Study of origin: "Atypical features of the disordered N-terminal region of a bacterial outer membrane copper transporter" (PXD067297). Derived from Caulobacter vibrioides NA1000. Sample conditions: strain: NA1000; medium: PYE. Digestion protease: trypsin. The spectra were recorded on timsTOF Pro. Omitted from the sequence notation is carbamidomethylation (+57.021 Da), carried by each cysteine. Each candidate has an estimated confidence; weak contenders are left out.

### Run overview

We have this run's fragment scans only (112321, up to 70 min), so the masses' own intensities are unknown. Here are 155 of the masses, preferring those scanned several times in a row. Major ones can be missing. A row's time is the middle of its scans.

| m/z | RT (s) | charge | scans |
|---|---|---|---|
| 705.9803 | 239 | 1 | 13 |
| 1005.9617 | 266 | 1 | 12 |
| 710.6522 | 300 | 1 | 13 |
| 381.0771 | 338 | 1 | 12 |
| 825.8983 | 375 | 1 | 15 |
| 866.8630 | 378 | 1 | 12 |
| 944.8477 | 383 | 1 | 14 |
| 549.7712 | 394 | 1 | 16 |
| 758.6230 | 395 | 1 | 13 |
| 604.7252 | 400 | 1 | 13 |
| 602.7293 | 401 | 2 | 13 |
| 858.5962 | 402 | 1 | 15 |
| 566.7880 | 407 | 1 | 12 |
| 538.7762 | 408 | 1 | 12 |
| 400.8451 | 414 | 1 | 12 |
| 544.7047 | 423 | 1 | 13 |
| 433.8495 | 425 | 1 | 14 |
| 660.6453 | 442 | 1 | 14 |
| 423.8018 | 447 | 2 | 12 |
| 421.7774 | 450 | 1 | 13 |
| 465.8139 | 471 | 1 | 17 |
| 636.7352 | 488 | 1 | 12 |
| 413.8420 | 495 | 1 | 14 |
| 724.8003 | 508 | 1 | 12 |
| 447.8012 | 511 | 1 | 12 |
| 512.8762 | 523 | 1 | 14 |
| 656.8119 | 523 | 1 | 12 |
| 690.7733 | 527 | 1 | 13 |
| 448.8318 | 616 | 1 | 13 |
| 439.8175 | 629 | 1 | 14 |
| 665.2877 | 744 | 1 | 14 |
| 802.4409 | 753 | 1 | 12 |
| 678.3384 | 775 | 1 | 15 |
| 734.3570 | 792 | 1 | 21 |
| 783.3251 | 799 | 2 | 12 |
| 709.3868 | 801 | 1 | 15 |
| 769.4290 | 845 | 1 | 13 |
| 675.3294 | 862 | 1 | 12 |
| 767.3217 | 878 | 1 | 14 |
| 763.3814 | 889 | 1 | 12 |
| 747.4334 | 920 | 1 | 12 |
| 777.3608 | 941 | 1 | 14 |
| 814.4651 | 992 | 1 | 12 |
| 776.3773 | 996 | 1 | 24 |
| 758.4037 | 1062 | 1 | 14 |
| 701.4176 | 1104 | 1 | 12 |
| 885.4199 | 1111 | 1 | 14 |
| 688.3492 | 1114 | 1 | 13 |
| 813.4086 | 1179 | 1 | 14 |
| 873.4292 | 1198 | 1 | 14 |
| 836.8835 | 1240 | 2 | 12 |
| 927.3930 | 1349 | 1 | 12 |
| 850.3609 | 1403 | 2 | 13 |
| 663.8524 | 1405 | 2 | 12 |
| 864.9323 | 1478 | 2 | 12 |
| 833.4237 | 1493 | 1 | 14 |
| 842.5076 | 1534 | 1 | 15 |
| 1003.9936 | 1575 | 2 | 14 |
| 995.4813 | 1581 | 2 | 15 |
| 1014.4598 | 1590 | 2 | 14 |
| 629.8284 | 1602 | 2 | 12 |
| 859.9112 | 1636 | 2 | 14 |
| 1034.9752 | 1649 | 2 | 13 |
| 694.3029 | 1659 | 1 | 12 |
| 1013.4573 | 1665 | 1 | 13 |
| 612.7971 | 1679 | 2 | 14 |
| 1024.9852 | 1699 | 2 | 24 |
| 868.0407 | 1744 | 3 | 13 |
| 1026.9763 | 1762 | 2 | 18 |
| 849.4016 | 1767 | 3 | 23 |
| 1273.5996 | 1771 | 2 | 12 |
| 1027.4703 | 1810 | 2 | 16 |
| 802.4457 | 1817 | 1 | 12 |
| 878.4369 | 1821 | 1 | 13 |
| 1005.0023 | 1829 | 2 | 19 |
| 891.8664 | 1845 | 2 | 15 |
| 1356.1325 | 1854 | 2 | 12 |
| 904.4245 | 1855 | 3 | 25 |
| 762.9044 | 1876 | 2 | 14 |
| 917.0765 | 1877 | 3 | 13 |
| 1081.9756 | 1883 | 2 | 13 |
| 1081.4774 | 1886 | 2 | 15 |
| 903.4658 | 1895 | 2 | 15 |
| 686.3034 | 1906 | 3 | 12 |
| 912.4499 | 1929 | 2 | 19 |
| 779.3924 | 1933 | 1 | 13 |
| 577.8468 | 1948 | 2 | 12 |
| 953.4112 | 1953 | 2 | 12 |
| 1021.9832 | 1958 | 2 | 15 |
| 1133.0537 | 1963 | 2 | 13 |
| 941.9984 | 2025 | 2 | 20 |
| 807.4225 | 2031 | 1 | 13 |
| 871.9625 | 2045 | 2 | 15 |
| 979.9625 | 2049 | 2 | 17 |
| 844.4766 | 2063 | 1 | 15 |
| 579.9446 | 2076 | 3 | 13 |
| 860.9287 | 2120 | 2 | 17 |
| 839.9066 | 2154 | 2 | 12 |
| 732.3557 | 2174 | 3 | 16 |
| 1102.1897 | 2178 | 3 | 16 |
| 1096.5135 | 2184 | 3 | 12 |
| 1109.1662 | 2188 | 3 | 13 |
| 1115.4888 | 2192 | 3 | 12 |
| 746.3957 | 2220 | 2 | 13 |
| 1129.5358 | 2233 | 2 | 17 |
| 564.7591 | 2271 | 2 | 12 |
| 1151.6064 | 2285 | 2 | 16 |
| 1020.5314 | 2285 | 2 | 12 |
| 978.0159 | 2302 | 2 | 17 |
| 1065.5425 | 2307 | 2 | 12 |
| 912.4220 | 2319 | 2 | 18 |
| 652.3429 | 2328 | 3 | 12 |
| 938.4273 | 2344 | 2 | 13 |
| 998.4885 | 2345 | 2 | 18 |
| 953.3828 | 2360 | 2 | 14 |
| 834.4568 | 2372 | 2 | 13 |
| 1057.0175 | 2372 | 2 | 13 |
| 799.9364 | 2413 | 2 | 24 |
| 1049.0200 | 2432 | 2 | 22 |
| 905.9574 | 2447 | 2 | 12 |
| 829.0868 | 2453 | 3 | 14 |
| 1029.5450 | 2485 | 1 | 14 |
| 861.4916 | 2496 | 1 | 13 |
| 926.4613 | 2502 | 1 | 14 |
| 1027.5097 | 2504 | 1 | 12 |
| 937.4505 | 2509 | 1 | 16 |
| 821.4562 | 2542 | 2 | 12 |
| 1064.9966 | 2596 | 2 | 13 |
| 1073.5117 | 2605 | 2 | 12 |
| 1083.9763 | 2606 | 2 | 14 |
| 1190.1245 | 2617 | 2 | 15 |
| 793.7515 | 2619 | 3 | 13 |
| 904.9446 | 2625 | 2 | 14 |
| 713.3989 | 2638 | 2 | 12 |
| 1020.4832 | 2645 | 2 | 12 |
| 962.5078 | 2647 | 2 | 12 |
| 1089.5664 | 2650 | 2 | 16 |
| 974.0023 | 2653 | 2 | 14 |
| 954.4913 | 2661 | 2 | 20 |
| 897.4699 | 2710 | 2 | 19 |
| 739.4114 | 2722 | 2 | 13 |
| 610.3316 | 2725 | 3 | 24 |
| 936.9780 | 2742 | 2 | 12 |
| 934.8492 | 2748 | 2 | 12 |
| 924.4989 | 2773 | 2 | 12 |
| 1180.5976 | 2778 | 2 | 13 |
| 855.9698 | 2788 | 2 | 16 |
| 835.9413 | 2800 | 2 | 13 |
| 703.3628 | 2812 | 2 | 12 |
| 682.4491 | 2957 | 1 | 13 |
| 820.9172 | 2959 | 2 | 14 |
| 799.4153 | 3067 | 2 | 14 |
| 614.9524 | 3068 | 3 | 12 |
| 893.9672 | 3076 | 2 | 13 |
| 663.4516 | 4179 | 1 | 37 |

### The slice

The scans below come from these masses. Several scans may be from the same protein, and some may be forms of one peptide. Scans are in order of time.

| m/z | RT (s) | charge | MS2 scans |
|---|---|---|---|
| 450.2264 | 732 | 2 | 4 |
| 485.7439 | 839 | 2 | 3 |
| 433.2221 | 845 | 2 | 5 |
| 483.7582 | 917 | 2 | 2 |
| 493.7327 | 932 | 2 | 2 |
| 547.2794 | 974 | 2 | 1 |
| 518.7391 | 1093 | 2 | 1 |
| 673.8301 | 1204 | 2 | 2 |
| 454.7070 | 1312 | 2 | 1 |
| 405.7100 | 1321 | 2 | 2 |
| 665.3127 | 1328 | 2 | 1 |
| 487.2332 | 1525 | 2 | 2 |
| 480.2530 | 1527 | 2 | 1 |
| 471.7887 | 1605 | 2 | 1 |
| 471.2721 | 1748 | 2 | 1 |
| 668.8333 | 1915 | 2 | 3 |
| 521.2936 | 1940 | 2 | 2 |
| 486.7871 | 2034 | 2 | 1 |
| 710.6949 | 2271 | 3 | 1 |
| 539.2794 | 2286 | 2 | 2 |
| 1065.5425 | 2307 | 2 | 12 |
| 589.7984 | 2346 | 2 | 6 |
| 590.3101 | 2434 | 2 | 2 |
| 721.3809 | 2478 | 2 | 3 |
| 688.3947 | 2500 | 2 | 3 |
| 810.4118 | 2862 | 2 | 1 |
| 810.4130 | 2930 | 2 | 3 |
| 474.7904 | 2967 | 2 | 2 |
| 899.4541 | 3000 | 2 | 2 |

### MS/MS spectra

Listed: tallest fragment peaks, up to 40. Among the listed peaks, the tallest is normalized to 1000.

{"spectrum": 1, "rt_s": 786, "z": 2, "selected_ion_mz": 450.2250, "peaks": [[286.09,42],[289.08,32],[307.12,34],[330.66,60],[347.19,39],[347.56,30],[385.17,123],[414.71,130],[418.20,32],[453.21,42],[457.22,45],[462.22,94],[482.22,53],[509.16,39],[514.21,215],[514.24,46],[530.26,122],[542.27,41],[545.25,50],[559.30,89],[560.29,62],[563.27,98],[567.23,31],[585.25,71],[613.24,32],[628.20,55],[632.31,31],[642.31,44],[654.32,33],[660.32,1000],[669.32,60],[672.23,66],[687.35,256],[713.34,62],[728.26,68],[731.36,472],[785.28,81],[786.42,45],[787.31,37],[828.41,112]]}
Possible identities:
* APAPTDAEK (99%)
From: Cytochrome c (CCNA_01268, A0A0H3C7Q4)
Peak annotations: 330.66 (y6++) | 347.19 (y3) | 385.17 (APTD internal) | 414.71 (y8++) | 462.22 (y4) | 482.22 (PAPTD internal) | 514.21 (PTDAE internal) | 545.25 (y5-H2O) | 563.27 (y5) | 642.31 (y6-H2O) | 660.32 (y6) | 713.34 (y7-H2O) | 731.36 (y7) | 828.41 (y8)

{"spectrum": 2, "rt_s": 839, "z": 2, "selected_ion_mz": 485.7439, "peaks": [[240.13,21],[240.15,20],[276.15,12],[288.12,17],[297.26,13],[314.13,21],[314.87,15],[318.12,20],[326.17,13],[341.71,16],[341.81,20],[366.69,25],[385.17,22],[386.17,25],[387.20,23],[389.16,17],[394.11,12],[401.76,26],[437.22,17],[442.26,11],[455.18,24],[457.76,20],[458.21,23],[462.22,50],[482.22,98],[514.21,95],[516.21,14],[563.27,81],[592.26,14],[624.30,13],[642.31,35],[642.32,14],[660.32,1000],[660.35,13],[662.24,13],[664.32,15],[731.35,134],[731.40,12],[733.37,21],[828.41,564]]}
Against scan 1, the neutral mass is about 71.04 Da heavier. The peaks in common include that scan's y4, y5, y6, y7 and y8.
Possible identities:
* AAPAPTDAEK (99%)
From: Cytochrome c (CCNA_01268, A0A0H3C7Q4)
Peak annotations: 240.13 (b3) | 276.15 (y2) | 288.12 (TDA internal) | 462.22 (y4) | 482.22 (PAPTD internal) | 514.21 (PTDAE internal) | 563.27 (y5) | 624.30 (b7) | 642.31 (y6-H2O) | 660.32 (y6) | 731.35 (y7) | 828.41 (y8)

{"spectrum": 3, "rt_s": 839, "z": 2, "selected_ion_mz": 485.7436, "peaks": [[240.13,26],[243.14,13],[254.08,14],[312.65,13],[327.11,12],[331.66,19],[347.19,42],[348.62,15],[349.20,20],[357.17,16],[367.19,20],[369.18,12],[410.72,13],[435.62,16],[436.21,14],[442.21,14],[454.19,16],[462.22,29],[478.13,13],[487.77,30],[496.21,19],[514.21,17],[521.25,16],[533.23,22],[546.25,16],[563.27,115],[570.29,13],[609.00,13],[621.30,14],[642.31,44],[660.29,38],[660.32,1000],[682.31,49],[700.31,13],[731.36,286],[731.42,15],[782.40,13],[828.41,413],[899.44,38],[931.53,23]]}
Same precursor as scan 2 and at about the same time. Shared peaks include scan 2's b3, y4, y5, y6, y7 and y8.
Possible identities:
* AAPAPTDAEK (99%)
From: Cytochrome c (CCNA_01268, A0A0H3C7Q4)
Peak annotations: 240.13 (b3) | 347.19 (y3) | 357.17 (y7-H2O++) | 367.19 (PAPT internal) | 462.22 (y4) | 563.27 (y5) | 642.31 (y6-H2O) | 660.32 (y6) | 731.36 (y7) | 828.41 (y8) | 899.44 (y9)

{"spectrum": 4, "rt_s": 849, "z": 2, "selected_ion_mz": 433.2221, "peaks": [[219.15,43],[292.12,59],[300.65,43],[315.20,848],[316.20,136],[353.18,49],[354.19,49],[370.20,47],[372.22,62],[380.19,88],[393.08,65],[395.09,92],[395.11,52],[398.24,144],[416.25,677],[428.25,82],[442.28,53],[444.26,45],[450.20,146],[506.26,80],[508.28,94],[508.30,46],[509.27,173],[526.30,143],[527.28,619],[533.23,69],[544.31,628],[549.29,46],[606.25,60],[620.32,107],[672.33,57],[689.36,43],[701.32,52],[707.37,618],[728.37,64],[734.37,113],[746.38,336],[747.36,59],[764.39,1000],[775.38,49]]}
Possible identities:
* TGYQTPAK (99%)
From: Cytochrome c (CCNA_01268, A0A0H3C7Q4)
Peak annotations: 315.20 (y3) | 354.19 (y6++) | 398.24 (y4-H2O) | 416.25 (y4) | 450.20 (b4) | 526.30 (y5-H2O) | 527.28 (y5-NH3) | 533.23 (b5-H2O) | 544.31 (y5) | 689.36 (y6-H2O) | 701.32 (b7-H2O) | 707.37 (y6) | 746.38 (y7-H2O) | 747.36 (y7-NH3) | 764.39 (y7)

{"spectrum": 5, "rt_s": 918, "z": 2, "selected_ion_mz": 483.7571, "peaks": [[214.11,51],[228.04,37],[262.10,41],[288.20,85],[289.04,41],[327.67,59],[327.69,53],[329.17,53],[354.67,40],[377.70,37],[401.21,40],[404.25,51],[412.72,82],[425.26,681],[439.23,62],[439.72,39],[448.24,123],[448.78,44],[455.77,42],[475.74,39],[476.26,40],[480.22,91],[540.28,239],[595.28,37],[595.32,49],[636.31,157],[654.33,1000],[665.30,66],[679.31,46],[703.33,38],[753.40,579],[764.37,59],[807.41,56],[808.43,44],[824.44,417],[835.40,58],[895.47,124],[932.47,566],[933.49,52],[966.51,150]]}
Possible identities:
* AAAVNDHLR (99%)
From: Sensor protein FixL (fixL, A0A0H3C7U2)
Peak annotations: 288.20 (y2) | 327.67 (y5++) | 412.72 (y7++) | 425.26 (y3) | 439.23 (y8-H2O++) | 439.72 (y8-NH3++) | 448.24 (y8++) | 480.22 (NDHL internal) | 540.28 (y4) | 654.33 (y5) | 679.31 (b7) | 753.40 (y6) | 807.41 (y7-NH3) | 824.44 (y7) | 895.47 (y8) | 966.51 (prec)

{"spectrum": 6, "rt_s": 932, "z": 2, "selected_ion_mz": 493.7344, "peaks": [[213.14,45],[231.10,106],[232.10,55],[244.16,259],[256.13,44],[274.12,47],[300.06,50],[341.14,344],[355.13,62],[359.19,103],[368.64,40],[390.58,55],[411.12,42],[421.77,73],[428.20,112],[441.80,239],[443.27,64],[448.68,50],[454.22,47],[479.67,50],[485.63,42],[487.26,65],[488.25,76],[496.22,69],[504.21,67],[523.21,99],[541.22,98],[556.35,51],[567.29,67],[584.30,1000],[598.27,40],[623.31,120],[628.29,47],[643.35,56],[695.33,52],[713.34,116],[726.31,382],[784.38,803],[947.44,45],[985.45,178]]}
Possible identities:
* AMAEPQDPK (99%)
From: Acetyl-coenzyme A carboxylase carboxyl transferase subunit beta (accD, B8H660)
Peak annotations: 244.16 (y2) | 274.12 (b3) | 341.14 (PQD internal) | 359.19 (y3) | 487.26 (y4) | 567.29 (y5-NH3) | 584.30 (y5) | 695.33 (y6-H2O) | 713.34 (y6) | 784.38 (y7)

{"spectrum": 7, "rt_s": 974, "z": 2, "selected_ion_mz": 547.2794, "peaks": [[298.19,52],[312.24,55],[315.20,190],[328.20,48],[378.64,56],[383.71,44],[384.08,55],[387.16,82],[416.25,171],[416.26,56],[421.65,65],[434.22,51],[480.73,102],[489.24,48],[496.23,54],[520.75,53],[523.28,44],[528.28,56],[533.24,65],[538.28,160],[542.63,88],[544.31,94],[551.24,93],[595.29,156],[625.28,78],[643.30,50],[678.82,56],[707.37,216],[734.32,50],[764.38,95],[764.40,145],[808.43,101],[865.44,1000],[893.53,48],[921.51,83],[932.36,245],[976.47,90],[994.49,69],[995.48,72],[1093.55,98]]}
Relative to scan 4, this peptide measures about 228.11 Da heavier. Recurring here: that scan's y3, y4, y5, y6 and y7.
Possible identities:
* VETGYQTPAK (99%)
From: Cytochrome c (CCNA_01268, A0A0H3C7Q4)
Peak annotations: 315.20 (y3) | 416.25 (y4) | 489.24 (y9-NH3++) | 538.28 (prec-H2O++) | 544.31 (y5) | 707.37 (y6) | 764.40 (y7) | 865.44 (y8) | 976.47 (y9-H2O) | 994.49 (y9) | 995.48 (y9 M+1) | 1093.55 (prec)

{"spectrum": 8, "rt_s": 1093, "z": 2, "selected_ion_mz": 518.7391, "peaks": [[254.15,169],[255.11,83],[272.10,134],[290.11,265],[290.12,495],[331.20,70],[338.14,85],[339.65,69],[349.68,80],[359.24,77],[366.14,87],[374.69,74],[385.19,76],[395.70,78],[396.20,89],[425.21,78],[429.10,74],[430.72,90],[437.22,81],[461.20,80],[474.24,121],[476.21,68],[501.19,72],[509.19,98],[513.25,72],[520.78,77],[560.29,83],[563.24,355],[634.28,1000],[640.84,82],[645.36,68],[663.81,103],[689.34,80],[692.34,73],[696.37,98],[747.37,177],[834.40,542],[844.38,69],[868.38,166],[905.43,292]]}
Possible identities:
* MASIASEDGR (99%)
From: CRP-family transcription regulator (CCNA_01478, A0A0H3C6P7)
Peak annotations: 272.10 (b3-H2O) | 290.11 (b3) | 385.19 (b4-H2O) | 474.24 (b5) | 476.21 (y4) | 563.24 (y5) | 634.28 (y6) | 747.37 (y7) | 834.40 (y8) | 905.43 (y9)

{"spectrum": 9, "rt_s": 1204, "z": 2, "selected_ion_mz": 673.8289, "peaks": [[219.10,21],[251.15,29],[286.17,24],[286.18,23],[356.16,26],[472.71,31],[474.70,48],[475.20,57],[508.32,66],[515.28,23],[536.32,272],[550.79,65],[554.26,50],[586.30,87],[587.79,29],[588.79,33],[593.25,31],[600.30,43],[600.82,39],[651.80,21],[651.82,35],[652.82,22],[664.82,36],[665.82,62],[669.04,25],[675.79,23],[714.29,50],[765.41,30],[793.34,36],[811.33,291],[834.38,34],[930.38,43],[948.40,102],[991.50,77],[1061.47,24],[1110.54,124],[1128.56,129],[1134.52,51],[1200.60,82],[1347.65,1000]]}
Possible identities:
* TAIIHPCPTHAE (99%)
From: CRP-family transcription regulator (CCNA_01478, A0A0H3C6P7)
Peak annotations: 219.10 (y2) | 251.15 (IH internal) | 286.17 (b3) | 356.16 (y3) | 474.70 (y8++) | 475.20 (y8++ M+1) | 508.32 (a5) | 536.32 (b5) | 554.26 (y5) | 587.79 (y10++) | 593.25 (PCPTH internal) | 600.30 (b11++) | 664.82 (prec-H2O++) | 714.29 (y6) | 811.33 (y7) | 930.38 (y8-H2O) | 948.40 (y8) | 991.50 (b9) | 1061.47 (y9) | 1110.54 (b10-H2O) | 1128.56 (b10)

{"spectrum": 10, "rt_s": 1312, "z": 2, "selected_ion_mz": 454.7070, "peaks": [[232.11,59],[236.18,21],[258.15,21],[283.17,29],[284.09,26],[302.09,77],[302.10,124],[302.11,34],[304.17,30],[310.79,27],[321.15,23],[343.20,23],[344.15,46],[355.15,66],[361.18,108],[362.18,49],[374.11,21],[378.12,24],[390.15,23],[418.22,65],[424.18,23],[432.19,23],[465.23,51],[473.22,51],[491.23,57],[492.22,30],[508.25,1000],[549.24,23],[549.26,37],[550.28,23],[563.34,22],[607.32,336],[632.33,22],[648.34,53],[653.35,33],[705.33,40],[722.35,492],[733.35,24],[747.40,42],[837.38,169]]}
Possible identities:
* ADDVFADR (99%)
From: Sensor protein FixL (fixL, A0A0H3C7U2)
Peak annotations: 284.09 (b3-H2O) | 302.10 (b3) | 344.15 (y3-NH3) | 361.18 (y3) | 508.25 (y4) | 607.32 (y5) | 722.35 (y6) | 837.38 (y7)

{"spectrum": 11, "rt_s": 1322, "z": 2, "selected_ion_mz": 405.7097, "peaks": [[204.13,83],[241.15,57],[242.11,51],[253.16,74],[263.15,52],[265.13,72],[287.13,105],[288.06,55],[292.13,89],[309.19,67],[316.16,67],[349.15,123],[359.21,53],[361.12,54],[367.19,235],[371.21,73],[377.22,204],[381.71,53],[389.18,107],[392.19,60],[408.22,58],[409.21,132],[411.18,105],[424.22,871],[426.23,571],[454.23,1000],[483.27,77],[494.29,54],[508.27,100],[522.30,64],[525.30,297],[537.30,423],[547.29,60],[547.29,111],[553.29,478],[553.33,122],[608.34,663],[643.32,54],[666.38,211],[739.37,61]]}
Possible identities:
* AMAIGYGK (99%)
From: Acetyl-coenzyme A carboxylase carboxyl transferase subunit beta (accD, B8H660)
Peak annotations: 204.13 (y2) | 316.16 (MAI internal) | 367.19 (y3) | 424.22 (y4) | 537.30 (y5) | 608.34 (y6) | 739.37 (y7)

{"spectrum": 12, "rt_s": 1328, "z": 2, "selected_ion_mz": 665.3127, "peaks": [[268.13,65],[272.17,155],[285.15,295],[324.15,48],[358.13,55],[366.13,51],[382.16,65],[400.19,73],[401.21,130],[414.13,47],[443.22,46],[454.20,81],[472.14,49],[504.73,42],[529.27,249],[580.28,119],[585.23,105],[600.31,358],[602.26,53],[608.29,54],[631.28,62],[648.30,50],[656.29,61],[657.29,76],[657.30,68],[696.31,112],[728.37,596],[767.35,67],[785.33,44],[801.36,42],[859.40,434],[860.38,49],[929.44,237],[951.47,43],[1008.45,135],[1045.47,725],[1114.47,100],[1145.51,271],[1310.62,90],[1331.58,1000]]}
Possible identities:
* NGIDAMQAQEPR (99%)
From: Sensor protein FixL (fixL, A0A0H3C7U2)
Peak annotations: 268.13 (b3-NH3) | 272.17 (y2) | 285.15 (b3) | 400.19 (b4) | 401.21 (y3) | 454.20 (b5-NH3) | 529.27 (y4) | 585.23 (b6-NH3) | 600.31 (y5) | 602.26 (b6) | 608.29 (y11++) | 728.37 (y6) | 801.36 (b8) | 859.40 (y7) | 1045.47 (y9)

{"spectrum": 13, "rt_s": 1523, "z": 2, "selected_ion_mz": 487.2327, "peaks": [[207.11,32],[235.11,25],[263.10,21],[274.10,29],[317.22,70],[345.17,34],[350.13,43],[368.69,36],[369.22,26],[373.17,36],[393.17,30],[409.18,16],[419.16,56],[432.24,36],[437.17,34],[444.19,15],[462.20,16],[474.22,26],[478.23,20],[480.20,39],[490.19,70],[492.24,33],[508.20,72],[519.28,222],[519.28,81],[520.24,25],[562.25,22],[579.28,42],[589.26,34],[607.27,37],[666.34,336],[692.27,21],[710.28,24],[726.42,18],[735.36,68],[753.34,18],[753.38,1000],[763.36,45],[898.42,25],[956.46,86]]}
Possible identities:
* GYSFSDAVK (99%)
From: Cytochrome c (CCNA_01268, A0A0H3C7Q4)
Peak annotations: 207.11 (SF-CO internal) | 235.11 (SF internal) | 274.10 (SDA internal) | 317.22 (y3) | 350.13 (FSD internal) | 373.17 (SDAV internal) | 432.24 (y4) | 437.17 (SFSD internal) | 478.23 (prec-H2O++) | 519.28 (y5) | 666.34 (y6) | 710.28 (b7-H2O) | 735.36 (y7-H2O) | 753.38 (y7)

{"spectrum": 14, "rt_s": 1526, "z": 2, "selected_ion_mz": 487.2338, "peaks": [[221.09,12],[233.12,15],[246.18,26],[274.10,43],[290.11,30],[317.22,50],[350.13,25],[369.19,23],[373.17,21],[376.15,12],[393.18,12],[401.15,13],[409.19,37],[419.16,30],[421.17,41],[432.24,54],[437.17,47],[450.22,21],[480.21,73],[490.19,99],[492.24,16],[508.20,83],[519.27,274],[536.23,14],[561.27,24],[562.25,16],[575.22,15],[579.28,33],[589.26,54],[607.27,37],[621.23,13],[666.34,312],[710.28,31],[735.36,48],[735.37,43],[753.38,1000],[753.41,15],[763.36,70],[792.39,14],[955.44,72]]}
The same precursor as scan 13 and at about the same time. The peaks in common include that scan's y3, y4, y5, y6 and y7.
Possible identities:
* GYSFSDAVK (99%)
From: Cytochrome c (CCNA_01268, A0A0H3C7Q4)
Peak annotations: 221.09 (b2) | 246.18 (y2) | 274.10 (SDA internal) | 290.11 (b3-H2O) | 317.22 (y3) | 350.13 (FSD internal) | 373.17 (SDAV internal) | 421.17 (FSDA internal) | 432.24 (y4) | 437.17 (SFSD internal) | 450.22 (y8-NH3++) | 519.27 (y5) | 666.34 (y6) | 710.28 (b7-H2O) | 735.37 (y7-H2O) | 753.38 (y7)

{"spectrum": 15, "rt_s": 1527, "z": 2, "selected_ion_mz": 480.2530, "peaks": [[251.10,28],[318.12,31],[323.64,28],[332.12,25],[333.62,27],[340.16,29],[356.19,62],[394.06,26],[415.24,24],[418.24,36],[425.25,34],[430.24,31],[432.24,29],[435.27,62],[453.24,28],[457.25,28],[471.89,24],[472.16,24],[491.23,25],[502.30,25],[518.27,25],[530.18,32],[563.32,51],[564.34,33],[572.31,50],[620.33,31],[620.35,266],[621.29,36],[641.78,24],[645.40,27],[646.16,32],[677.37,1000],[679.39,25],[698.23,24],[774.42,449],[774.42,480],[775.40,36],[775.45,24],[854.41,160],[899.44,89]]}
Possible identities:
* ANPGGGALFR (99%)
From: Sensor protein FixL (fixL, A0A0H3C7U2)
Peak annotations: 340.16 (b4) | 418.24 (y3-NH3) | 435.27 (y3) | 453.24 (PGGGAL internal) | 563.32 (y5) | 620.33 (b8-H2O) | 620.35 (y6) | 621.29 (b8-NH3) | 677.37 (y7) | 774.42 (y8)

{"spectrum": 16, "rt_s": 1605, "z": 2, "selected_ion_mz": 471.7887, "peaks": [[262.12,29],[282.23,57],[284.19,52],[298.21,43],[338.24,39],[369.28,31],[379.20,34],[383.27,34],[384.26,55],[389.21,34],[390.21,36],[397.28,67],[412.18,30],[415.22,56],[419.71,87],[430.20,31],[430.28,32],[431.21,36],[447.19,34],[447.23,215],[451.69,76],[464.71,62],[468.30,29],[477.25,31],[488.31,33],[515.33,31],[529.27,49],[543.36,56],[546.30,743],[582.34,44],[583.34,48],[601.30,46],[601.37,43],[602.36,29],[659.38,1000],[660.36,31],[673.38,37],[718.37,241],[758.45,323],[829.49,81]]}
Possible identities:
* LAVLVGSQR (99%)
From: CRP-family transcription regulator (CCNA_01478, A0A0H3C6P7)
Peak annotations: 284.19 (b3) | 369.28 (a4) | 390.21 (y3) | 397.28 (b4) | 430.20 (y4-NH3) | 447.23 (y4) | 529.27 (y5-NH3) | 546.30 (y5) | 659.38 (y6) | 758.45 (y7) | 829.49 (y8)

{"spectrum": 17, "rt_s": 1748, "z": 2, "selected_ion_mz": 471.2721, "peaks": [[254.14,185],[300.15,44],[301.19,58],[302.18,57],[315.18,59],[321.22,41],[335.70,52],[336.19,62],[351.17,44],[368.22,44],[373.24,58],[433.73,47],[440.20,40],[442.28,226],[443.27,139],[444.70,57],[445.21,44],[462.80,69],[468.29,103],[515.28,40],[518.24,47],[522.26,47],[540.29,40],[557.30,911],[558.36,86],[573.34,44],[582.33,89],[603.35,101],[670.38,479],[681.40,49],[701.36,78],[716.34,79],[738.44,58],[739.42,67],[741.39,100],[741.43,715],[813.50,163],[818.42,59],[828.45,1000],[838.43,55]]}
Possible identities:
* ISAIDGLPR (99%)
From: CRP-family transcription regulator (CCNA_01478, A0A0H3C6P7)
Peak annotations: 335.70 (y6++) | 368.22 (y3-NH3) | 442.28 (y4) | 557.30 (b6) | 670.38 (b7) | 741.43 (y7) | 828.45 (y8)

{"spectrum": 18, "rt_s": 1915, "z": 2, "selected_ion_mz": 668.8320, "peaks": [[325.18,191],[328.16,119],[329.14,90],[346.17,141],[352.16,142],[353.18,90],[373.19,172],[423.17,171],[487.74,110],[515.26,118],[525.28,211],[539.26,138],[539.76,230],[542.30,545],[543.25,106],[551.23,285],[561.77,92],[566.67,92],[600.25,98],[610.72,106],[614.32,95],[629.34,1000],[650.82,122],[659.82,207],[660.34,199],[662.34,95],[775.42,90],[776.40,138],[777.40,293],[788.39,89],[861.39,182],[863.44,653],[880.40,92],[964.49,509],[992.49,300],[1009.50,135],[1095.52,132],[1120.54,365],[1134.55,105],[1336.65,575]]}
Possible identities:
* AGIMTSFSPAAQR (99%)
From: Sensor protein FixL (fixL, A0A0H3C7U2)
Peak annotations: 373.19 (b4) | 525.28 (y5-NH3) | 539.26 (y10-H2O++) | 539.76 (y10-NH3++) | 542.30 (y5) | 543.25 (b6-H2O) | 629.34 (y6) | 659.82 (prec-H2O++) | 776.40 (y7) | 863.44 (y8) | 964.49 (y9) | 1095.52 (y10)

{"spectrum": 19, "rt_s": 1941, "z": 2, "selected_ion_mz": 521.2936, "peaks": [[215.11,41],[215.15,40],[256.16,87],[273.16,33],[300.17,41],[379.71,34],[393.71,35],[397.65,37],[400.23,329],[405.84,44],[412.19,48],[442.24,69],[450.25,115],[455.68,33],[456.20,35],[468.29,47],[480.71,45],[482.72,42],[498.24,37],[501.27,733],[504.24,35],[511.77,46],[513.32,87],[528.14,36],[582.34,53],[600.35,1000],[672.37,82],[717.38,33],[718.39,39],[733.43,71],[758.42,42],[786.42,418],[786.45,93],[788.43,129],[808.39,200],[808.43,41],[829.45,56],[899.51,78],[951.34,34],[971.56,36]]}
Possible identities:
* AALWVTPAGR (99%)
From: Acetyl-coenzyme A carboxylase carboxyl transferase subunit beta (accD, B8H660)
Peak annotations: 215.11 (y2-NH3) | 256.16 (b3) | 393.71 (y7++) | 400.23 (y4) | 442.24 (b4) | 450.25 (y8++) | 501.27 (y5) | 582.34 (y6-H2O) | 600.35 (y6) | 786.42 (y7) | 899.51 (y8)

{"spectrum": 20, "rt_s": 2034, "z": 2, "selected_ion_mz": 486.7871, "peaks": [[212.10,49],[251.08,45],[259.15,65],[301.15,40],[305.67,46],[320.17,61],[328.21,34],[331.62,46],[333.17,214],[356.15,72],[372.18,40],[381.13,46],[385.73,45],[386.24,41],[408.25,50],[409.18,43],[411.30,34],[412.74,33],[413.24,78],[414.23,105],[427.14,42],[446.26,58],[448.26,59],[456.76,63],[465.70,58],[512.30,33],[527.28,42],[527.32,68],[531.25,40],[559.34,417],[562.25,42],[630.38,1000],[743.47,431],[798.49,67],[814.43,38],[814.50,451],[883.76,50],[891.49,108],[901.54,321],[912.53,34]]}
Possible identities:
* ASALALIGEK (99%)
From: Sensor protein FixL (fixL, A0A0H3C7U2)
Peak annotations: 212.10 (b3-H2O) | 333.17 (y3) | 411.30 (LALI internal) | 414.23 (b5) | 446.26 (y4) | 527.32 (b6) | 559.34 (y5) | 630.38 (y6) | 743.47 (y7) | 814.50 (y8) | 901.54 (y9)

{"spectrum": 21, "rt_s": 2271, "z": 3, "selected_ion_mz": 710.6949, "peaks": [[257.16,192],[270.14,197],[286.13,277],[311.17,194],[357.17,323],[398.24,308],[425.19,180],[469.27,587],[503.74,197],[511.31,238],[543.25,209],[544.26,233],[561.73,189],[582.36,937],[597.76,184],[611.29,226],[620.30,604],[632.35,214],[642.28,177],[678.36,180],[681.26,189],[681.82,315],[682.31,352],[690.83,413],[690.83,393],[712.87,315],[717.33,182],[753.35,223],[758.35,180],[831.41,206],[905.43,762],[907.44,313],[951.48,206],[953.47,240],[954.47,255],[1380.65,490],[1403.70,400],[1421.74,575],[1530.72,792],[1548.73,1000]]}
Possible identities:
* AAALAALPAPYNTGDLSNGQSK (90%)
From: Cytochrome c (CCNA_01268, A0A0H3C7Q4)
Peak annotations: 398.24 (b5) | 469.27 (b6) | 503.74 (y10++) | 582.36 (b7) | 620.30 (y6) | 642.28 (y12++) | 681.82 (y13-H2O++) | 682.31 (y13-NH3++) | 690.83 (y13++) | 717.33 (y14-H2O++) | 831.41 (y16++) | 905.43 (y9) | 1380.65 (y13) | 1530.72 (y15-H2O) | 1548.73 (y15)

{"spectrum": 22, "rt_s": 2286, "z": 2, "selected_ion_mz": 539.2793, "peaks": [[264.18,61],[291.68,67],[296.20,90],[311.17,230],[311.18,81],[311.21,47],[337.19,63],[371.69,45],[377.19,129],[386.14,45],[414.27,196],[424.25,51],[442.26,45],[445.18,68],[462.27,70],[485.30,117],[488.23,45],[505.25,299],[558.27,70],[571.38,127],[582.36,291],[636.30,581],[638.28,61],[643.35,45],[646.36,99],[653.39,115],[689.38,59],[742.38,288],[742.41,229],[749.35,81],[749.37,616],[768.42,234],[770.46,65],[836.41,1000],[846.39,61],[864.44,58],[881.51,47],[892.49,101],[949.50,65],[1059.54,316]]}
Possible identities:
* GALSLMQMAR (99%)
From: Acetyl-coenzyme A carboxylase carboxyl transferase subunit beta (accD, B8H660)
Peak annotations: 311.17 (b4-H2O) | 377.19 (y3) | 414.27 (a5) | 424.25 (b5-H2O) | 442.26 (b5) | 488.23 (y4-NH3) | 505.25 (y4) | 636.30 (y5) | 749.37 (y6) | 836.41 (y7) | 949.50 (y8)

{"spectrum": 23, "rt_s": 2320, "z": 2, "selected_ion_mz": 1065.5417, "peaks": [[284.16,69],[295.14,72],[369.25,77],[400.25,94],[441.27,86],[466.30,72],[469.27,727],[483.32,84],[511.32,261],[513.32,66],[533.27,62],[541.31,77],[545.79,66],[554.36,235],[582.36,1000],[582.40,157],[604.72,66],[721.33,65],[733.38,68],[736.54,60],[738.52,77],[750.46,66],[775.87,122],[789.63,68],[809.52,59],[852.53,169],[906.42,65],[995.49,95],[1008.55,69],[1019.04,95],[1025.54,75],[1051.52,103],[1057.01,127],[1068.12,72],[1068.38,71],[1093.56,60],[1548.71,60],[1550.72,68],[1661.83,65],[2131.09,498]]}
The same neutral mass as scan 21, in a different charge state. Shared peaks include scan 21's b6, b7 and y15.
Possible identities:
* AAALAALPAPYNTGDLSNGQSK (60%)
From: Cytochrome c (CCNA_01268, A0A0H3C7Q4), if the peptide is right
Peak annotations: 369.25 (LAAL internal) | 469.27 (b6) | 533.27 (y5) | 554.36 (a7) | 582.36 (b7) | 733.38 (y7) | 750.46 (b9) | 1548.71 (y15)

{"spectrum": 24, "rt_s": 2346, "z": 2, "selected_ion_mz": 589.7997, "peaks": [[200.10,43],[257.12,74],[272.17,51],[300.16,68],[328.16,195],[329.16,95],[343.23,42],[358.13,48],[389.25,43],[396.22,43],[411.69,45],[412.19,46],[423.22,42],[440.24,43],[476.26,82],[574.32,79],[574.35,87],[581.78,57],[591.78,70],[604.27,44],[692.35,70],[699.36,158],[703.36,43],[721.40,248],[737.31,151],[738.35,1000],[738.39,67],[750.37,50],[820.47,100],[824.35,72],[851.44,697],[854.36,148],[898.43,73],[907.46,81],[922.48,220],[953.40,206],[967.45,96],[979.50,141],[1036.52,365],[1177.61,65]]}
Possible identities:
* AAGGAIFDGFPR (99%)
From: Adenylate kinase (adk, B8H4F5)
Peak annotations: 257.12 (b4) | 272.17 (y2) | 300.16 (a5) | 328.16 (b5) | 476.26 (y4) | 738.35 (y6) | 851.44 (y7) | 922.48 (y8) | 979.50 (y9) | 1036.52 (y10)

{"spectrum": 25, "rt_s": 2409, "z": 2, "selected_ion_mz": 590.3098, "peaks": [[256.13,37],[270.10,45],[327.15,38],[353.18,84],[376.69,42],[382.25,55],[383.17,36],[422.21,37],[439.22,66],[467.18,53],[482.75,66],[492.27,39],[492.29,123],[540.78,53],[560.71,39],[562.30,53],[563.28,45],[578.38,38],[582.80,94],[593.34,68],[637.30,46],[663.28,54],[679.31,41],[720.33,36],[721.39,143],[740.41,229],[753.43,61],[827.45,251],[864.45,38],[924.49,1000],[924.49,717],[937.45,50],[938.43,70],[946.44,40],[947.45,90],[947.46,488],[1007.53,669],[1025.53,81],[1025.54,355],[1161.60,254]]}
Possible identities:
* GPTPSFTGFIR (99%)
From: Sensor protein FixL (fixL, A0A0H3C7U2)
Peak annotations: 256.13 (b3) | 353.18 (b4) | 422.21 (b5-H2O) | 492.29 (y4) | 593.34 (y5) | 740.41 (y6) | 827.45 (y7) | 924.49 (y8) | 1007.53 (y9-H2O) | 1025.54 (y9)

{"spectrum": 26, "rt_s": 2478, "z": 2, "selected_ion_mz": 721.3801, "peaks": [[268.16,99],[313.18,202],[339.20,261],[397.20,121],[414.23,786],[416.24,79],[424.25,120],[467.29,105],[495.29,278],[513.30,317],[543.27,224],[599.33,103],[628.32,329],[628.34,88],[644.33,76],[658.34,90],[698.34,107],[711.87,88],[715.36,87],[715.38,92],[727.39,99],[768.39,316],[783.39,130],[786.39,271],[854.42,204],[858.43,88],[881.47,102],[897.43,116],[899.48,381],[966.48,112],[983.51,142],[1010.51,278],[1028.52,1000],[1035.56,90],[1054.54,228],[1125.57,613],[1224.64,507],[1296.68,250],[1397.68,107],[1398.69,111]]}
Possible identities:
* AVAASIDSALEPVAAG (99%)
From: Adenylate kinase (adk, B8H4F5)
Peak annotations: 268.16 (PVA internal) | 313.18 (b4) | 339.20 (PVAA internal) | 397.20 (EPVA internal) | 414.23 (y5) | 495.29 (b6-H2O) | 513.30 (b6) | 543.27 (y6) | 628.32 (b7) | 715.36 (b8) | 727.39 (y8) | 768.39 (b9-H2O) | 786.39 (b9) | 881.47 (b10-H2O) | 899.48 (b10) | 1010.51 (b11-H2O) | 1028.52 (b11) | 1125.57 (b12) | 1224.64 (b13)

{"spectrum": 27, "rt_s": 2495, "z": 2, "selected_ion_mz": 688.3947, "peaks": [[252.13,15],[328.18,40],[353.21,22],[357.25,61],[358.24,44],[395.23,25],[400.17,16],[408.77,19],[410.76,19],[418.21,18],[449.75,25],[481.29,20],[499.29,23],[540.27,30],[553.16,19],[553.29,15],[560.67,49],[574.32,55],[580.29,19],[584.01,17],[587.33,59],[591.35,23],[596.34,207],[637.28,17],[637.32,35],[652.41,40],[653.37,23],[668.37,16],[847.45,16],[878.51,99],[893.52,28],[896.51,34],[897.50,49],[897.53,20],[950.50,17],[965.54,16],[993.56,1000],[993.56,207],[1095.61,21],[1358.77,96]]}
Possible identities:
* ALPTPPVVEDPLK (65%)
From: Acetyl-coenzyme A carboxylase carboxyl transferase subunit beta (accD, B8H660), if the peptide is right
Peak annotations: 357.25 (y3) | 395.23 (TPPV internal) | 540.27 (PVVED internal) | 587.33 (y11-H2O++) | 591.35 (PTPPVV internal) | 596.34 (y11++) | 637.32 (PPVVED internal) | 878.51 (y8-H2O) | 896.51 (y8) | 993.56 (y9)

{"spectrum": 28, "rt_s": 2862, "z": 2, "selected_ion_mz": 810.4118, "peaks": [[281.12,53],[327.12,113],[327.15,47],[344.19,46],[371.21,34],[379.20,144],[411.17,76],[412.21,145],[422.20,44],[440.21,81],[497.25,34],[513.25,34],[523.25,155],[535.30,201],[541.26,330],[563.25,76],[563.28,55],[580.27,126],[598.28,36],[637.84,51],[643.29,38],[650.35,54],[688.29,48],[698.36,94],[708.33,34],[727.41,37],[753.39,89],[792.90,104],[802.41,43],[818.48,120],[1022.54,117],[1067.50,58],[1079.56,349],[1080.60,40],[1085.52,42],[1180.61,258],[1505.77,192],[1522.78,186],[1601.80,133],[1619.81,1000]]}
Possible identities:
* GGPDLTGPNLYGVFGR (90%)
From: Cytochrome c (CCNA_01268, A0A0H3C7Q4)
Peak annotations: 379.20 (y3) | 422.20 (b5-H2O) | 440.21 (b5) | 523.25 (b6-H2O) | 535.30 (y5) | 541.26 (b6) | 580.27 (b7-H2O) | 598.28 (b7) | 698.36 (y6) | 753.39 (y14++) | 1022.54 (y9) | 1067.50 (b11-H2O) | 1079.56 (y10) | 1085.52 (b11) | 1180.61 (y11) | 1505.77 (y14) | 1619.81 (prec)

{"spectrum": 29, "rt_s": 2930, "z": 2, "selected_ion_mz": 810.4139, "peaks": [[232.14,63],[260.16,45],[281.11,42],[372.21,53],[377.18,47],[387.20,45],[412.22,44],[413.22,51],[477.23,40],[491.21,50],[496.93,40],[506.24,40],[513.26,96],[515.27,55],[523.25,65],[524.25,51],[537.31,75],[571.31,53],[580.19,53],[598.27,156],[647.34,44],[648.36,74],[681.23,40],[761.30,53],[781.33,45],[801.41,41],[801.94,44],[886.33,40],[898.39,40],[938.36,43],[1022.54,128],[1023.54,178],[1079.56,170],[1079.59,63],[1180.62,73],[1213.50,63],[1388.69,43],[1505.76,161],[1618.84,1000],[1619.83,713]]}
The same precursor as scan 28. The peaks in common include scan 28's b7, y9, y10, y11 and y14.
Possible identities:
* GGPDLTGPNLYGVFGR (85%)
From: Cytochrome c (CCNA_01268, A0A0H3C7Q4)
Peak annotations: 232.14 (y2) | 523.25 (b6-H2O) | 598.27 (b7) | 647.34 (y12++) | 801.41 (prec-H2O++) | 1022.54 (y9) | 1079.56 (y10) | 1180.62 (y11) | 1388.69 (b14) | 1505.76 (y14)

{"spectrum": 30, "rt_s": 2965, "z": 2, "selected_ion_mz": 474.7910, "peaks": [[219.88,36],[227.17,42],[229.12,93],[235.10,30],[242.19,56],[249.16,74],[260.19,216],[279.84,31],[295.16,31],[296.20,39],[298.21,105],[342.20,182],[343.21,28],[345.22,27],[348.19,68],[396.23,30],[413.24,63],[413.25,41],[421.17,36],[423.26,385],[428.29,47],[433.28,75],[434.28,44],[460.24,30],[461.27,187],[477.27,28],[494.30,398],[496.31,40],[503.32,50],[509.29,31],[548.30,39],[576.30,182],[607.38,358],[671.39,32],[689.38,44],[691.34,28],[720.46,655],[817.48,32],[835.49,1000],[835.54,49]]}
Possible identities:
* IDLIAYLK (99%)
From: Cytochrome c (CCNA_01268, A0A0H3C7Q4)
Peak annotations: 229.12 (b2) | 242.19 (y2-H2O) | 260.19 (y2) | 298.21 (LIA internal) | 342.20 (b3) | 413.24 (DLIA internal) | 423.26 (y3) | 461.27 (LIAY internal) | 477.27 (y4-NH3) | 494.30 (y4) | 607.38 (y5) | 671.39 (b6-H2O) | 689.38 (b6) | 720.46 (y6) | 817.48 (y7-H2O) | 835.49 (y7)

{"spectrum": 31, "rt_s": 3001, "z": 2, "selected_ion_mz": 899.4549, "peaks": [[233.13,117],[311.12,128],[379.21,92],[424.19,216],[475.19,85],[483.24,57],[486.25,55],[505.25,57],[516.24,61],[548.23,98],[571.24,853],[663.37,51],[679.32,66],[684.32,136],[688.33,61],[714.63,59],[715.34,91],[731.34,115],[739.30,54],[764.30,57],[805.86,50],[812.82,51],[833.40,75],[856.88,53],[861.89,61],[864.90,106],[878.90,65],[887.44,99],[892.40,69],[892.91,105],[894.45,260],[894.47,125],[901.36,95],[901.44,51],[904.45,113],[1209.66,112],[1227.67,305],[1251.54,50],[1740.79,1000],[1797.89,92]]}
Possible identities:
* LAAYNAQTAPLLPYYE (90%)
From: Adenylate kinase (adk, B8H4F5)
Peak annotations: 311.12 (y2) | 424.19 (PYY internal) | 516.24 (b5-NH3) | 571.24 (y4) | 684.32 (y5) | 715.34 (b7-NH3) | 833.40 (b8) | 894.47 (y7) | 904.45 (b9) | 1209.66 (b12-H2O) | 1227.67 (b12)

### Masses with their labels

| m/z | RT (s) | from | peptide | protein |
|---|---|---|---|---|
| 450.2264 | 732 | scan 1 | APAPTDAEK | Cytochrome c (A0A0H3C7Q4) |
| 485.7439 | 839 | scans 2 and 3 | AAPAPTDAEK | Cytochrome c (A0A0H3C7Q4) |
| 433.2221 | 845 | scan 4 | TGYQTPAK | Cytochrome c (A0A0H3C7Q4) |
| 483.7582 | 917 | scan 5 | AAAVNDHLR | fixL |
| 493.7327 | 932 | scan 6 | AMAEPQDPK | accD |
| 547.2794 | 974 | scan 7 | VETGYQTPAK | Cytochrome c (A0A0H3C7Q4) |
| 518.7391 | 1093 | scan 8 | MASIASEDGR | CRP-family transcription regulator (A0A0H3C6P7) |
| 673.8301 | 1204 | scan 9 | TAIIHPCPTHAE | CRP-family transcription regulator (A0A0H3C6P7) |
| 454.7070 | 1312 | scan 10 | ADDVFADR | fixL |
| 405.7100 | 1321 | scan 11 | AMAIGYGK | accD |
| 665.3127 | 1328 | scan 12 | NGIDAMQAQEPR | fixL |
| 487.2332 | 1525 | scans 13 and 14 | GYSFSDAVK | Cytochrome c (A0A0H3C7Q4) |
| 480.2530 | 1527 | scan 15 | ANPGGGALFR | fixL |
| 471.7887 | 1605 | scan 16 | LAVLVGSQR | CRP-family transcription regulator (A0A0H3C6P7) |
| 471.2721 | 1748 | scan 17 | ISAIDGLPR | CRP-family transcription regulator (A0A0H3C6P7) |
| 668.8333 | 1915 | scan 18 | AGIMTSFSPAAQR | fixL |
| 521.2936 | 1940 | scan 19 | AALWVTPAGR | accD |
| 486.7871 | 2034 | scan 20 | ASALALIGEK | fixL |
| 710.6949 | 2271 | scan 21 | AAALAALPAPYNTGDLSNGQSK | Cytochrome c (A0A0H3C7Q4) |
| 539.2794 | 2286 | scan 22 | GALSLMQMAR | accD |
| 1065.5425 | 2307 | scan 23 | AAALAALPAPYNTGDLSNGQSK (uncertain) | Cytochrome c (A0A0H3C7Q4), if the peptide is right |
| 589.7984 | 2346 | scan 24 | AAGGAIFDGFPR | adk |
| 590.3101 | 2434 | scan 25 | GPTPSFTGFIR | fixL |
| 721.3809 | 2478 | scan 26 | AVAASIDSALEPVAAG | adk |
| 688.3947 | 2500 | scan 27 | ALPTPPVVEDPLK (uncertain) | accD, if the peptide is right |
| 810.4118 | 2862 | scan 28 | GGPDLTGPNLYGVFGR | Cytochrome c (A0A0H3C7Q4) |
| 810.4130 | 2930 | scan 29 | GGPDLTGPNLYGVFGR | Cytochrome c (A0A0H3C7Q4) |
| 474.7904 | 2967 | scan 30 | IDLIAYLK | Cytochrome c (A0A0H3C7Q4) |
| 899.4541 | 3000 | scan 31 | LAAYNAQTAPLLPYYE | adk |

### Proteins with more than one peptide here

- Scans 1, 2, 3, 4, 7, 13, 14, 21, 28, 29 and 30: 8 peptides of Cytochrome c (CCNA_01268, A0A0H3C7Q4). These scans cover residues 38-69, 82-97, 104-112 and 151-168 of its 168 residues. Scan 23 may belong here too.
- Scans 5, 10, 12, 15, 18, 20 and 25: 7 peptides of Sensor protein FixL (fixL, A0A0H3C7U2). These scans cover residues 118-126, 142-154, 223-233, 345-354, 368-375, 388-399 and 468-477 of its 495 residues.
- Scans 6, 11, 19 and 22: 4 peptides of Acetyl-coenzyme A carboxylase carboxyl transferase subunit beta (accD, B8H660). These scans cover residues 2-10, 63-72, 128-135 and 191-200 of its 307 residues. Scan 27 may belong here too.
- Scans 8, 9, 16 and 17: 4 peptides of CRP-family transcription regulator (CCNA_01478, A0A0H3C6P7). These scans cover residues 100-108 and 176-206 of its 248 residues.
- Scans 24, 26 and 31: 3 peptides of Adenylate kinase (adk, B8H4F5). These scans cover residues 77-88, 145-160 and 176-191 of its 191 residues.